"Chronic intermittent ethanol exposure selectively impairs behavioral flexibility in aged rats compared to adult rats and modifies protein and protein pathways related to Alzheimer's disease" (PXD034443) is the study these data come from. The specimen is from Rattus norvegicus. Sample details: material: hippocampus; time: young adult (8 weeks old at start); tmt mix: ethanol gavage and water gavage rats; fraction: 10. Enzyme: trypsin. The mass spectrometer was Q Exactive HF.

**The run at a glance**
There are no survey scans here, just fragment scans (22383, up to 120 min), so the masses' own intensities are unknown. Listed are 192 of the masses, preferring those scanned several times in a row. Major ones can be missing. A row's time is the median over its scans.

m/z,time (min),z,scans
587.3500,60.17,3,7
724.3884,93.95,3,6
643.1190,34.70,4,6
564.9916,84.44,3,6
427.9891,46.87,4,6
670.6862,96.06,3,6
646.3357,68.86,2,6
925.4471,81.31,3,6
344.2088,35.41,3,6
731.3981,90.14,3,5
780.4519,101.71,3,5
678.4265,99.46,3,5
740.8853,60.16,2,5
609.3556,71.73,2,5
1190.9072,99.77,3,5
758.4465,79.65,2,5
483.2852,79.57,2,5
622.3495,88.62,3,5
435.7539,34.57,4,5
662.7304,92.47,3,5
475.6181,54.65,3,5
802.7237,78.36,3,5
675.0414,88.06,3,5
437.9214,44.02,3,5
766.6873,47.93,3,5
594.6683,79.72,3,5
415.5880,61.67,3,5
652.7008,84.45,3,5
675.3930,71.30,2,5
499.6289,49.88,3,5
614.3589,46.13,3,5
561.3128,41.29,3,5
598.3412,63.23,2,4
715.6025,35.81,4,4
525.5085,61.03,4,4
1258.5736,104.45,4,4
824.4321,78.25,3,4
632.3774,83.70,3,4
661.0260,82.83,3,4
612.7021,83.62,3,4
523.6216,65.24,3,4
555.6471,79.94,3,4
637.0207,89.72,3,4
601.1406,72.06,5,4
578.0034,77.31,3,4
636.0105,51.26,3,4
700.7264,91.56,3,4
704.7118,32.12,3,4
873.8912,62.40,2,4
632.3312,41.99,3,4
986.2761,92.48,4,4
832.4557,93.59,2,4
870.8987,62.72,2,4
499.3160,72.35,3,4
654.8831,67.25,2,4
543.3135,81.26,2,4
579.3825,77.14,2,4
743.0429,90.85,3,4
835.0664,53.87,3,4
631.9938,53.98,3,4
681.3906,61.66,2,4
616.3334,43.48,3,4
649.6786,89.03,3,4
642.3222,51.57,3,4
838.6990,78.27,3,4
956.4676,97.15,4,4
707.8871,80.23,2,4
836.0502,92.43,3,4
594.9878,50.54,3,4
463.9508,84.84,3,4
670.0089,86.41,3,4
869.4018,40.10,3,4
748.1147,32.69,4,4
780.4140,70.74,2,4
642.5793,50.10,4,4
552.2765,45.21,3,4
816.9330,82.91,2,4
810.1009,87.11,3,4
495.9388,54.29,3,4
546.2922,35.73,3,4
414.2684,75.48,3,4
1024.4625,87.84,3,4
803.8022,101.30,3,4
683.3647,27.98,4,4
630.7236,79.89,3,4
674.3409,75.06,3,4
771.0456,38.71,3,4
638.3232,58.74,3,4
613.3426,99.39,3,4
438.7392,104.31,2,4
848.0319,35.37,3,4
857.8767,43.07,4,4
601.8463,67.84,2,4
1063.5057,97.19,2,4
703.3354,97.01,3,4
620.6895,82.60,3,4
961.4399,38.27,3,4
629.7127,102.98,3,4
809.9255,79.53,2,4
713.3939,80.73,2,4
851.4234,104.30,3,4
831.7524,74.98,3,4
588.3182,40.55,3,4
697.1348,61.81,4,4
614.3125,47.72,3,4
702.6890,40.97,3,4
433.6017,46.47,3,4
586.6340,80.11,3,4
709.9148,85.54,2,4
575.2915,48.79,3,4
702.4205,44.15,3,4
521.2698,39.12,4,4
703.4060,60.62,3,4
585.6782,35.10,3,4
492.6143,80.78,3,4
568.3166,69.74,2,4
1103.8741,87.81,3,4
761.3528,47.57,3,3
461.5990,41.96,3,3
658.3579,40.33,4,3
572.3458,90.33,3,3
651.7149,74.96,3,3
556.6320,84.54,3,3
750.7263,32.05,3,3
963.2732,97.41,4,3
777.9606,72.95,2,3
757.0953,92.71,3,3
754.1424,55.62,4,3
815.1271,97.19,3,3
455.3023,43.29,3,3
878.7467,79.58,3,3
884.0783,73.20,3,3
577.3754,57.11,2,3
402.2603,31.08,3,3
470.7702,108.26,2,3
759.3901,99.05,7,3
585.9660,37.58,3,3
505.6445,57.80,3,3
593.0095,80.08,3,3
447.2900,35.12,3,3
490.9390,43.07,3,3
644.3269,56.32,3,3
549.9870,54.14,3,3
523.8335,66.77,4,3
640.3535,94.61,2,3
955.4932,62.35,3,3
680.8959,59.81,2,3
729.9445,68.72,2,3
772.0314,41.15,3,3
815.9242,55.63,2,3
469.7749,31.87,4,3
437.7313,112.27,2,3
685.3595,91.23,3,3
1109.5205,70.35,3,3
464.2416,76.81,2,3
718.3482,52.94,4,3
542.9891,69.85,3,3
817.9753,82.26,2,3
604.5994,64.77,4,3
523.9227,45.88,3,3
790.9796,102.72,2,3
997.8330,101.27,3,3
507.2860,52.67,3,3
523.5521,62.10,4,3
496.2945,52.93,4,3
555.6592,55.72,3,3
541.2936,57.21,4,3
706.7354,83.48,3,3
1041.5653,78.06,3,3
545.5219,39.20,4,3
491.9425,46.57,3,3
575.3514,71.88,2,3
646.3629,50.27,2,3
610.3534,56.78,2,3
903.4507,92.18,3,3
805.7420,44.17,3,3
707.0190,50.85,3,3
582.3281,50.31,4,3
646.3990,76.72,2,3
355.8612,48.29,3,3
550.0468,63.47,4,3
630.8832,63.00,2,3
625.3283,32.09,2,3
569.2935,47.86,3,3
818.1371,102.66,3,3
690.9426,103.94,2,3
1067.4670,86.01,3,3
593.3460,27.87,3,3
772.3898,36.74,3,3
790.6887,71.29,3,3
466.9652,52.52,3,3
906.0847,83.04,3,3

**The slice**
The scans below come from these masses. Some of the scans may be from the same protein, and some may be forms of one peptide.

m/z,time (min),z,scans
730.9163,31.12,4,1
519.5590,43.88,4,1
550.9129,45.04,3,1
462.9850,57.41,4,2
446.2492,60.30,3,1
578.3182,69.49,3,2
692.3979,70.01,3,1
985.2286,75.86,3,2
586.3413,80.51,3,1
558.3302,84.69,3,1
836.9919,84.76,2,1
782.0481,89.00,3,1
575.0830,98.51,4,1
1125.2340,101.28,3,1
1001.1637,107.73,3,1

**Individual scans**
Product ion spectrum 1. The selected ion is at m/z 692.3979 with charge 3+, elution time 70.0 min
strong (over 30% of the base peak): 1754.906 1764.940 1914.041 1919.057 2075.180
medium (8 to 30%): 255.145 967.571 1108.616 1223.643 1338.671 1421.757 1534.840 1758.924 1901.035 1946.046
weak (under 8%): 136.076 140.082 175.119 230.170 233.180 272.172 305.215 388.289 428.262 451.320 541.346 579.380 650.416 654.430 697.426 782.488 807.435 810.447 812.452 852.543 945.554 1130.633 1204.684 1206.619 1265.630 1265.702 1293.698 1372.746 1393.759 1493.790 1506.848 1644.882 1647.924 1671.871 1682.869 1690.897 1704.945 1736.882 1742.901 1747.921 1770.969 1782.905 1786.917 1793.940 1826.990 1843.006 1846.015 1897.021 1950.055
First choice: [+304.2071]-K[+304.2071]DDYYQILGVPR (near certain, 99%)
From: DnaJ homolog subfamily A member 3, mitochondrial (Dnaja3, A6K4R9)
Fragment assignments: 175.119 y1, 272.172 y2, 428.262 y4, 541.346 y5, 654.430 y6, 782.488 y7, 945.554 y8, 1108.616 y9, 1223.643 y10, 1338.671 y11, 852.543 b2, 967.571 b3, 1130.633 b4, 1293.698 b5, 1421.757 b6, 1534.840 b7, 1647.924 b8, 1704.945 b9, 255.145 y2-17, 1206.619 y10-17, 1265.702 a5, 1393.759 a6, 1506.848 a7, 2075.180 parent, 136.076 Imm-Y, 305.215 intact tag

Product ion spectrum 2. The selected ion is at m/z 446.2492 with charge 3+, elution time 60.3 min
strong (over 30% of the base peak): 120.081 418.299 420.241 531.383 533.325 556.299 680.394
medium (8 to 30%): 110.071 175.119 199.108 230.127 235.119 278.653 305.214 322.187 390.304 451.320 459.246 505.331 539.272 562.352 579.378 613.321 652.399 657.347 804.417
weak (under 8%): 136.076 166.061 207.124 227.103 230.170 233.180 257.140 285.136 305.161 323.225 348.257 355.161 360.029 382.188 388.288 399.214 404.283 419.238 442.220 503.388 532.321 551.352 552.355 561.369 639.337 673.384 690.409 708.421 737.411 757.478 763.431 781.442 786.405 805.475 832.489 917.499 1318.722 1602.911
First choice: [+304.2071]-DLFTPHFR (near certain, 99%)
From: Synaptic vesicle 2-related protein (Svop, Q9Z2I7)
Fragment assignments: 175.119 y1, 322.187 y2, 459.246 y3, 230.127 y3(2+), 556.299 y4, 278.653 y4(2+), 657.347 y5, 804.417 y6, 917.499 y7, 420.241 b1, 533.325 b2, 680.394 b3, 781.442 b4, 305.161 y2-17, 442.220 y3-17, 539.272 y4-17, 639.337 y5-18, 786.405 y6-18, 763.431 b4-18, 505.331 a2, 652.399 a3, 199.108 int(TP), 207.124 int(PH-28), 235.119 int(PH), 257.140 int(HF-28), 285.136 int(HF), 382.188 int(PHF), 110.071 Imm-H, 120.081 Imm-F, 305.214 intact tag

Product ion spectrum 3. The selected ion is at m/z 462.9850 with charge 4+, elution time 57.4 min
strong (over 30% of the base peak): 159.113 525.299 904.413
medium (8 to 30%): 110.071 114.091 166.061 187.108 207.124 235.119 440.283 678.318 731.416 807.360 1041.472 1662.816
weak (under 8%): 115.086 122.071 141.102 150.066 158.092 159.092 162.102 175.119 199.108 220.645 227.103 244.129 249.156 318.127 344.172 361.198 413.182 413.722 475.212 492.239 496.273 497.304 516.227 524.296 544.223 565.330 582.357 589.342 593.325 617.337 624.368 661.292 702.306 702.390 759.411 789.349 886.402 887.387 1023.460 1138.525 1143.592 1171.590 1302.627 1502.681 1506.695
First choice: [+304.2071]-SVGYPHPEWMWR (near certain, 99%)
From: Neuroplastin (Nptn, P97546)
Fragment assignments: 175.119 y1, 361.198 y2, 492.239 y3, 678.318 y4, 807.360 y5, 904.413 y6, 1041.472 y7, 1138.525 y8, 158.092 y1-17, 344.172 y2-17, 475.212 y3-17, 661.292 y4-17, 789.349 y5-18, 886.402 y6-18, 887.387 y6-17, 1023.460 y7-18, 199.108 int(PE-28), 207.124 int(PH-28), 227.103 int(PE), 235.119 int(PH), 318.127 int(WM), 413.182 int(PEW), 544.223 int(PEWM), 110.071 Imm-H, 159.092 Imm-W

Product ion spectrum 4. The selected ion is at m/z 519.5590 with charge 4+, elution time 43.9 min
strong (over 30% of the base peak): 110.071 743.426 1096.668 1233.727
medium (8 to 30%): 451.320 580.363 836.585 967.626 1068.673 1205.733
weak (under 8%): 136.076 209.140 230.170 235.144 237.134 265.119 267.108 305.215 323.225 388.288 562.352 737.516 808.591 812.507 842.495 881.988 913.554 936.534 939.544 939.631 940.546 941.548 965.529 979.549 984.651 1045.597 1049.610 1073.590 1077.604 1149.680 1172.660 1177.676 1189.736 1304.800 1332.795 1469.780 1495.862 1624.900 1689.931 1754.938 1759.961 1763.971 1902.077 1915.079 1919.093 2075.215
First choice: [+304.2071]-K[+304.2071]VMEHVYEK[+304.2071] (near certain, 99%)
From: WD repeat-containing protein 48 (Wdr48, A6I3Y0)
Fragment assignments: 451.320 y1, 580.363 y2, 743.426 y3, 842.495 y4, 979.549 y5, 737.516 b1, 836.585 b2, 967.626 b3, 1096.668 b4, 1233.727 b5, 1332.795 b6, 1495.862 b7, 1624.900 b8, 562.352 y2-18, 808.591 a2, 939.631 a3, 1068.673 a4, 1205.733 a5, 1304.800 a6, 2075.215 parent, 209.140 int(HV-28), 237.134 int(HV), 267.108 int(EH), 110.071 Imm-H, 136.076 Imm-Y, 305.215 intact tag

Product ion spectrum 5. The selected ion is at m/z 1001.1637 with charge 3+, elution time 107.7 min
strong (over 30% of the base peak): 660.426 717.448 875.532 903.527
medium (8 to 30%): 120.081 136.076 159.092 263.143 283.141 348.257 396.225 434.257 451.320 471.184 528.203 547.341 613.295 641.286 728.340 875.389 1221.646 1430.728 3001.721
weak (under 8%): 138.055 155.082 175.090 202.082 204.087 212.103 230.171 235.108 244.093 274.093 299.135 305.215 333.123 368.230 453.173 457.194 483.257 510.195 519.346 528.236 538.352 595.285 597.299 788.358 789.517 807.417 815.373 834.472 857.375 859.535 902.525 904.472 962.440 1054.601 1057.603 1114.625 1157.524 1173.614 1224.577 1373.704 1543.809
First choice: [+304.2071]-EIIGWPGGSGDGIFSPGGAISNMYAML (very likely, 90%)
From: Glutamate decarboxylase 2 (Gad2, Q05683)
Fragment assignments: 263.143 y2, 1224.577 y12, 434.257 b1, 547.341 b2, 660.426 b3, 717.448 b4, 903.527 b5, 1057.603 b7, 1114.625 b8, 1373.704 b11, 1430.728 b12, 1543.809 b13, 519.346 a2, 875.532 a5, 155.082 int(PG), 202.082 int(SN), 212.103 int(PGG), 235.108 int(FS), 283.141 int(PGGA), 299.135 int(PGGS), 333.123 int(SNM), 396.225 int(PGGAI), 471.184 int(PGGSGD), 483.257 int(PGGAIS), 120.081 Imm-F, 136.076 Imm-Y, 159.092 Imm-W, 305.215 intact tag

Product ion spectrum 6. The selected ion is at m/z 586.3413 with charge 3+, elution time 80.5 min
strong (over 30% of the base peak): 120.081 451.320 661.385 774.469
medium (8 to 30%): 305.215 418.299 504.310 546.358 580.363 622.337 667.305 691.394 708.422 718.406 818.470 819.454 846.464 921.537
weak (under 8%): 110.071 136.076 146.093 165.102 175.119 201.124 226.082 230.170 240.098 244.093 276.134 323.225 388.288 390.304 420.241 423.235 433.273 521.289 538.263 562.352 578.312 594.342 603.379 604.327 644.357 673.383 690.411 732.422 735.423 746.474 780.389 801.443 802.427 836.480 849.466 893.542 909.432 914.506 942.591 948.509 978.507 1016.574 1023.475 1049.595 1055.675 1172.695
First choice: [+304.2071]-LQDLFQQEK[+304.2071] (near certain, 99%)
From: 1-phosphatidylinositol 3-phosphate 5-kinase (Pikfyve, A0A8I5YBG1)
Fragment assignments: 451.320 y1, 580.363 y2, 708.422 y3, 836.480 y4, 418.299 b1, 546.358 b2, 661.385 b3, 774.469 b4, 921.537 b5, 1049.595 b6, 562.352 y2-18, 690.411 y3-18, 691.394 y3-17, 818.470 y4-18, 819.454 y4-17, 644.357 b3-17, 390.304 a1, 746.474 a4, 893.542 a5, 244.093 int(QD), 276.134 int(FQ), 120.081 Imm-F, 305.215 intact tag
Probably mixed in: [+304.2071]-DTTINEIEDTFR/3 at m/z 586.63, with 175.119 y1, 423.235 y3, 521.289 b2, 538.263 y4, 622.337 b3, 667.305 y5, 735.423 b4, 780.389 y6, 849.466 b5, 909.432 y7, 978.507 b6, 1023.475 y8

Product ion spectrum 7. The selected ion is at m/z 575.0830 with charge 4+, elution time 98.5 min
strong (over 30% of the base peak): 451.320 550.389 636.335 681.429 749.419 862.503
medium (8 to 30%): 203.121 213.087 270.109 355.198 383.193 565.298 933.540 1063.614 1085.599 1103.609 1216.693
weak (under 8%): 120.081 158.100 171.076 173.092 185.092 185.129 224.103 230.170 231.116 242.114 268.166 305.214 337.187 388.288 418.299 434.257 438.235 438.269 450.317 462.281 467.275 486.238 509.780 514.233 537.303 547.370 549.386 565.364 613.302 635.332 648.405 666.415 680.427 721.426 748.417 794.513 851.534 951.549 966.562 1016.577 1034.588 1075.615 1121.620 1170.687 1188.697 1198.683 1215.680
First choice: [+304.2071]-EMALLATSLPDGIMVK[+304.2071] (near certain, 99%)
From: (E3-independent) E2 ubiquitin-conjugating enzyme (Ube2o, A0A8I6A0W6)
Fragment assignments: 451.320 y1, 550.389 y2, 681.429 y3, 794.513 y4, 851.534 y5, 966.562 y6, 1063.614 y7, 434.257 b1, 565.298 b2, 636.335 b3, 749.419 b4, 862.503 b5, 933.540 b6, 1034.588 b7, 1121.620 b8, 1016.577 b7-18, 1103.609 b8-18, 1216.693 b9-18, 537.303 a2, 721.426 a4, 173.092 int(AT), 185.092 int(PD-28), 185.129 int(AL), 203.121 int(MV-28), 213.087 int(PD), 231.116 int(MV), 270.109 int(PDG), 383.193 int(LPDG), 514.233 int(PDGIM), 613.302 int(PDGIMV), 305.214 intact tag

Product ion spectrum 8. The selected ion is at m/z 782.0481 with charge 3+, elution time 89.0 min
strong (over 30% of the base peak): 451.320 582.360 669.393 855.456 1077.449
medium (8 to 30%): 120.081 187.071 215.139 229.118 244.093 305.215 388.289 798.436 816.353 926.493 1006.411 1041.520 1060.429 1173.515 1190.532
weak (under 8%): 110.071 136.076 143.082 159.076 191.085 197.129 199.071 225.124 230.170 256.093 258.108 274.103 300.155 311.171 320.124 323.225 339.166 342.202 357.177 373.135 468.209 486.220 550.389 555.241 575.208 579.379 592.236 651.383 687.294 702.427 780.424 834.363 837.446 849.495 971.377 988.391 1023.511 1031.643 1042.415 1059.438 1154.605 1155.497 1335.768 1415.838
First choice: ELGGESNFGDALLDAGESMK[+304.2071] (near certain, 99%)
From: Endophilin-A2 (Sh3gl1, O35964)
Fragment assignments: 451.320 y1, 582.360 y2, 669.393 y3, 798.436 y4, 855.456 y5, 926.493 y6, 1041.520 y7, 1154.605 y8, 300.155 b3, 357.177 b4, 486.220 b5, 687.294 b7, 834.363 b8, 1006.411 b10, 1077.449 b11, 1190.532 b12, 651.383 y3-18, 780.424 y4-18, 837.446 y5-18, 1023.511 y7-18, 225.124 b2-18, 339.166 b4-18, 468.209 b5-18, 555.241 b6-18, 816.353 b8-18, 988.391 b10-18, 1059.438 b11-18, 1060.429 b11-17, 1173.515 b12-17, 215.139 a2, 159.076 int(GE-28), 187.071 int(GE), 229.118 int(LD), 244.093 int(GGE), 256.093 int(GES-18), 258.108 int(AGE), 274.103 int(GES), 320.124 int(FGD), 342.202 int(LLD), 373.135 int(DAGE), 120.081 Imm-F, 305.215 intact tag

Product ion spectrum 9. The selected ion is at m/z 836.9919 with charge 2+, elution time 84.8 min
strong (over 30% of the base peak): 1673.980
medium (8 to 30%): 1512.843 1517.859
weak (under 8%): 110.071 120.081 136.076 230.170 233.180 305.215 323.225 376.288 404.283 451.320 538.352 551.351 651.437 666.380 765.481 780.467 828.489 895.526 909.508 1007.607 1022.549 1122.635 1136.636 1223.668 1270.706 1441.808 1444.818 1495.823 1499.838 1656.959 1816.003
First choice: [+304.2071]-VFDLENLSK[+304.2071] (near certain, 99%)
From: Aspartoacylase (Aspa, Q9R1T5)
Fragment assignments: 451.320 y1, 538.352 y2, 651.437 y3, 765.481 y4, 1007.607 y6, 1122.635 y7, 404.283 b1, 551.351 b2, 666.380 b3, 1022.549 b6, 376.288 a1, 120.081 Imm-F, 305.215 intact tag

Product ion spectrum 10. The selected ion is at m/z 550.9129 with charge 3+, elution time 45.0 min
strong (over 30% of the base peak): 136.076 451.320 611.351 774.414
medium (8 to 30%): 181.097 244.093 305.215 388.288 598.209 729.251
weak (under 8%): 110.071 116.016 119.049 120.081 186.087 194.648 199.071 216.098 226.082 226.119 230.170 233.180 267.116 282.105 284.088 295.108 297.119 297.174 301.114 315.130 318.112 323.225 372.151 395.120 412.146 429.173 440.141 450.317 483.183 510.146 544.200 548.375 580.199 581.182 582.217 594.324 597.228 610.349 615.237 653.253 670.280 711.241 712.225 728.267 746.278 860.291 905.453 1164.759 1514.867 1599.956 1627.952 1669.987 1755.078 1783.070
First choice: NEGQDAMMYC[+57.0215]K[+304.2071] (near certain, 99%)
From: Neuroplastin (Nptn, P97546)
Fragment assignments: 451.320 y1, 611.351 y2, 774.414 y3, 905.453 y4, 244.093 b2, 301.114 b3, 429.173 b4, 544.200 b5, 615.237 b6, 746.278 b7, 594.324 y2-17, 226.082 b2-18, 284.088 b3-17, 412.146 b4-17, 597.228 b6-18, 598.209 b6-17, 728.267 b7-18, 729.251 b7-17, 860.291 b8-17, 216.098 a2, 186.087 int(GQ), 297.119 int(EGQ-18), 315.130 int(EGQ), 318.112 int(DAM), 372.151 int(GQDA), 136.076 Imm-Y, 305.215 intact tag

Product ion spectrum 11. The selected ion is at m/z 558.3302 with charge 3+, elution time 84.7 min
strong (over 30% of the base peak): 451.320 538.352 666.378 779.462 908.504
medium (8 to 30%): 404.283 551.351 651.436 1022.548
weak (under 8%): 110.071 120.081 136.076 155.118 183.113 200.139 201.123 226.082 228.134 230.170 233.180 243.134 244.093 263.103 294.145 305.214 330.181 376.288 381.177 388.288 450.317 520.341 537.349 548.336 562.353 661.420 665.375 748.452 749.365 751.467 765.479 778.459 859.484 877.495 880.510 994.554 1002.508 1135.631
The same neutral mass as scan 9, at another charge and at about the same time. The peaks in common include that scan's b1, b2, b3, b6, y1, y2, y3 and y4.
First choice: [+304.2071]-VFDLENLSK[+304.2071] (near certain, 99%)
From: Aspartoacylase (Aspa, Q9R1T5)
Fragment assignments: 451.320 y1, 538.352 y2, 651.436 y3, 765.479 y4, 404.283 b1, 551.351 b2, 666.378 b3, 779.462 b4, 908.504 b5, 1022.548 b6, 1135.631 b7, 520.341 y2-18, 748.452 y4-17, 877.495 y5-17, 376.288 a1, 751.467 a4, 880.510 a5, 994.554 a6, 183.113 int(LS-18), 200.139 int(NL-28), 201.123 int(LS), 226.082 int(EN-18), 228.134 int(NL), 243.134 int(LE), 244.093 int(EN), 263.103 int(FD), 120.081 Imm-F, 305.214 intact tag

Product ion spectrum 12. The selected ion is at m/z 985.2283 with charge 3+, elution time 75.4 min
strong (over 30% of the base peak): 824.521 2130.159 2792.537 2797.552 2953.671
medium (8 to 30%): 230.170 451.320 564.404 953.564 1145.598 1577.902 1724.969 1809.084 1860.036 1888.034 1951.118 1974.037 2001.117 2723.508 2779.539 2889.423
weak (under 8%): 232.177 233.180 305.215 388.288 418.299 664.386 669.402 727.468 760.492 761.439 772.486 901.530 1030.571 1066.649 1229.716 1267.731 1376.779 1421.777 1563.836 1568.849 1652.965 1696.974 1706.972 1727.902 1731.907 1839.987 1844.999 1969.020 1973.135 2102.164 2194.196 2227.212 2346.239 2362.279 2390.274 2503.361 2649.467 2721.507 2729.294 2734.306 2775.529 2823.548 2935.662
First choice: unidentified

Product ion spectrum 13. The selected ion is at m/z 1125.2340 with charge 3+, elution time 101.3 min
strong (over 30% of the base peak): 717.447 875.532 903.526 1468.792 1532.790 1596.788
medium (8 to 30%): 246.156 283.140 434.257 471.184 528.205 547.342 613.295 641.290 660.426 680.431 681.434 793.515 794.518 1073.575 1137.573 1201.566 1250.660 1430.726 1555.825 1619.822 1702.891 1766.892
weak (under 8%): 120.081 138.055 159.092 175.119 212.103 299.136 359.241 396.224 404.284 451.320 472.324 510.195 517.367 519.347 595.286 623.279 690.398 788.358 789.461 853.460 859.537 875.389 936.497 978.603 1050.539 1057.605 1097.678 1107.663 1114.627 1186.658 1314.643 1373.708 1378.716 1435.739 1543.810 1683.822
Against scan 5, the neutral mass is about 372.21 Da heavier. Shared peaks include scan 5's b3, b4, b5, b7, b8, b11, b12 and b13. Moved by the same mass: scan 5's y12 to 1596.788 (y15 here).
First choice: [+304.2071]-EIIGWPGGSGDGIFSPGGAISNM[+15.9949]YAM[+15.9949]LIAR (near certain, 99%)
From: Glutamate decarboxylase 2 (Gad2, Q05683)
Fragment assignments: 175.119 y1, 246.156 y2, 359.241 y3, 472.324 y4, 690.398 y6, 853.460 y7, 1201.566 y10, 1596.788 y15, 1683.822 y16, 434.257 b1, 547.342 b2, 660.426 b3, 717.447 b4, 903.526 b5, 1057.605 b7, 1114.627 b8, 1373.708 b11, 1430.726 b12, 1543.810 b13, 789.461 y7-64, 936.497 y8-64, 1050.539 y9-64, 1137.573 y10-64, 1250.660 y11-64, 1378.716 y13-64, 1435.739 y14-64, 1532.790 y15-64, 1619.822 y16-64, 1766.892 y17-64, 519.347 a2, 875.532 a5, 212.103 int(PGG), 283.140 int(PGGA), 299.136 int(PGGS), 396.224 int(PGGAI), 471.184 int(PGGSGD), 120.081 Imm-F, 159.092 Imm-W

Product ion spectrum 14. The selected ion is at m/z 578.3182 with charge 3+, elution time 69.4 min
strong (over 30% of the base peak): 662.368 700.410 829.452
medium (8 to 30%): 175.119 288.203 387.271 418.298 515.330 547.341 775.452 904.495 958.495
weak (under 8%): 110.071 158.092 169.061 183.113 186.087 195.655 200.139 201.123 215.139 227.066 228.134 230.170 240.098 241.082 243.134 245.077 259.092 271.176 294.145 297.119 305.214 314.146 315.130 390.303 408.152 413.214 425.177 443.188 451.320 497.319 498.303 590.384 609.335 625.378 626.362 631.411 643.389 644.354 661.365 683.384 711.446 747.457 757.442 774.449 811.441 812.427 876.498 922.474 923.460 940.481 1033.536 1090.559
First choice: [+304.2071]-IEDLEEGQQVIR (near certain, 99%)
From: Cytoskeleton-associated protein 5 (Ckap5, A0A8I6ALB1)
Fragment assignments: 175.119 y1, 288.203 y2, 387.271 y3, 515.330 y4, 643.389 y5, 700.410 y6, 829.452 y7, 958.495 y8, 418.298 b1, 547.341 b2, 662.368 b3, 775.452 b4, 904.495 b5, 1033.536 b6, 1090.559 b7, 158.092 y1-17, 271.176 y2-17, 497.319 y4-18, 498.303 y4-17, 626.362 y5-17, 683.384 y6-17, 811.441 y7-18, 812.427 y7-17, 940.481 y8-18, 644.354 b3-18, 757.442 b4-18, 390.303 a1, 747.457 a4, 876.498 a5, 186.087 int(GQ), 200.139 int(QV-28), 215.139 int(LE-28), 227.066 int(ED-18), 228.134 int(QV), 241.082 int(EE-18), 243.134 int(LE), 245.077 int(ED), 259.092 int(EE), 297.119 int(EGQ-18), 314.146 int(GQQ), 315.130 int(EGQ), 413.214 int(GQQV), 443.188 int(EGQQ), 305.214 intact tag

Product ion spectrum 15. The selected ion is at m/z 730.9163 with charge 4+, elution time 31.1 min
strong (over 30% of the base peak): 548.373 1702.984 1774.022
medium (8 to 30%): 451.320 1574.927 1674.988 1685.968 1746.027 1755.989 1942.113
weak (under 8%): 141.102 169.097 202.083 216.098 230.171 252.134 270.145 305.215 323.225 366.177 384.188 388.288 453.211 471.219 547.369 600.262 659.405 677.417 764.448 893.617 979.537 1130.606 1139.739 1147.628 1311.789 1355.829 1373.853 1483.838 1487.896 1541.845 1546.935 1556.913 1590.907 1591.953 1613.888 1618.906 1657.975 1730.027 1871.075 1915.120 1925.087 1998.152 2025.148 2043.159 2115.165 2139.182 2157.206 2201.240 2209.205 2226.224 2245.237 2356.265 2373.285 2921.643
First choice: [+304.2071]-RK[+304.2071]PPTANNSQAPATNSEPK[+304.2071] (near certain, 99%)
From: Tousled-like kinase 1 (Tlk1, A0A096MJL4)
Fragment assignments: 451.320 y1, 548.373 y2, 677.417 y3, 764.448 y4, 979.537 y6, 1147.628 y8, 893.617 b2, 1373.853 b7, 1487.896 b8, 1574.927 b9, 1702.984 b10, 1774.022 b11, 1871.075 b12, 1942.113 b13, 2043.159 b14, 2157.206 b15, 2373.285 b17, 659.405 y3-18, 1130.606 y8-17, 1355.829 b7-18, 1556.913 b9-18, 1685.968 b10-17, 1925.087 b13-17, 2025.148 b14-18, 2139.182 b15-18, 2226.224 b16-18, 2356.265 b17-17, 1546.935 a9, 1674.988 a10, 1746.027 a11, 141.102 int(AP-28), 169.097 int(AP), 202.083 int(NS), 216.098 int(SQ), 252.134 int(PTA-18), 270.145 int(PTA), 384.188 int(PTAN), 471.219 int(PATNS), 600.262 int(PATNSE), 305.215 intact tag

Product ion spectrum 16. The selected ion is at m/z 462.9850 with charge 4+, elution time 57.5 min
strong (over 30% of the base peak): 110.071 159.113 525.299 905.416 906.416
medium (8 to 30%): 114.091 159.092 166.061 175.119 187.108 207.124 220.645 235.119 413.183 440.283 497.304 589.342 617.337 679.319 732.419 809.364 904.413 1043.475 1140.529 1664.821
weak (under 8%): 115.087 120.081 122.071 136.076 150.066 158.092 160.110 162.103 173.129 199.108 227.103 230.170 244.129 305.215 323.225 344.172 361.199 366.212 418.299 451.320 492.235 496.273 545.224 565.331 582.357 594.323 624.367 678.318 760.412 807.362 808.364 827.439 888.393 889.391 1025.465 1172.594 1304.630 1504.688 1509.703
Same precursor as scan 3 and at about the same time. The peaks in common include scan 3's y1, y2, y3, y4, y5 and y6.
First choice: [+304.2071]-SVGYPHPEWMWR (very likely, 90%)
From: Neuroplastin (Nptn, P97546)
Fragment assignments: 175.119 y1, 361.199 y2, 492.235 y3, 678.318 y4, 807.362 y5, 904.413 y6, 158.092 y1-17, 344.172 y2-17, 110.071 Imm-H, 136.076 Imm-Y, 159.092 Imm-W, 305.215 intact tag

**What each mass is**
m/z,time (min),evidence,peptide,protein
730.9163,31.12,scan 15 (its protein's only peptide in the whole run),[+304.2071]-RK[+304.2071]PPTANNSQAPATNSEPK[+304.2071],Tlk1 (rests on one peptide)
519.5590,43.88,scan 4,[+304.2071]-K[+304.2071]VMEHVYEK[+304.2071],Wdr48
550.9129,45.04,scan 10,NEGQDAMMYC[+57.0215]K[+304.2071],Nptn
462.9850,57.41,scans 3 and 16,[+304.2071]-SVGYPHPEWMWR,Nptn
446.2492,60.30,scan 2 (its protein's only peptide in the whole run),[+304.2071]-DLFTPHFR,Svop (rests on one peptide)
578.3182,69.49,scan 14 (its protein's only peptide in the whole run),[+304.2071]-IEDLEEGQQVIR,Ckap5 (rests on one peptide)
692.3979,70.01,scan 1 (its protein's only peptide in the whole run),[+304.2071]-K[+304.2071]DDYYQILGVPR,Dnaja3 (rests on one peptide)
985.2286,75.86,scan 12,unassigned,-
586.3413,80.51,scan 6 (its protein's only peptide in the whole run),[+304.2071]-LQDLFQQEK[+304.2071],Pikfyve (rests on one peptide)
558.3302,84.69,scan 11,[+304.2071]-VFDLENLSK[+304.2071],Aspa
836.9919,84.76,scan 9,[+304.2071]-VFDLENLSK[+304.2071],Aspa
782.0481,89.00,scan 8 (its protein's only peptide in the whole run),ELGGESNFGDALLDAGESMK[+304.2071],Sh3gl1 (rests on one peptide)
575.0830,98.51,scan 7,[+304.2071]-EMALLATSLPDGIMVK[+304.2071],Ube2o
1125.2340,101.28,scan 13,[+304.2071]-EIIGWPGGSGDGIFSPGGAISNM[+15.9949]YAM[+15.9949]LIAR,Gad2
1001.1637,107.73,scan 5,[+304.2071]-EIIGWPGGSGDGIFSPGGAISNMYAML,Gad2

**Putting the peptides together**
- Scans 3, 10 and 16: 2 peptides of Neuroplastin (Nptn, P97546). These scans cover residues 249-271 of its 393 residues.
- Scans 5 and 13: 2 peptides of Glutamate decarboxylase 2 (Gad2, Q05683). These scans cover residues 226-255 of its 585 residues.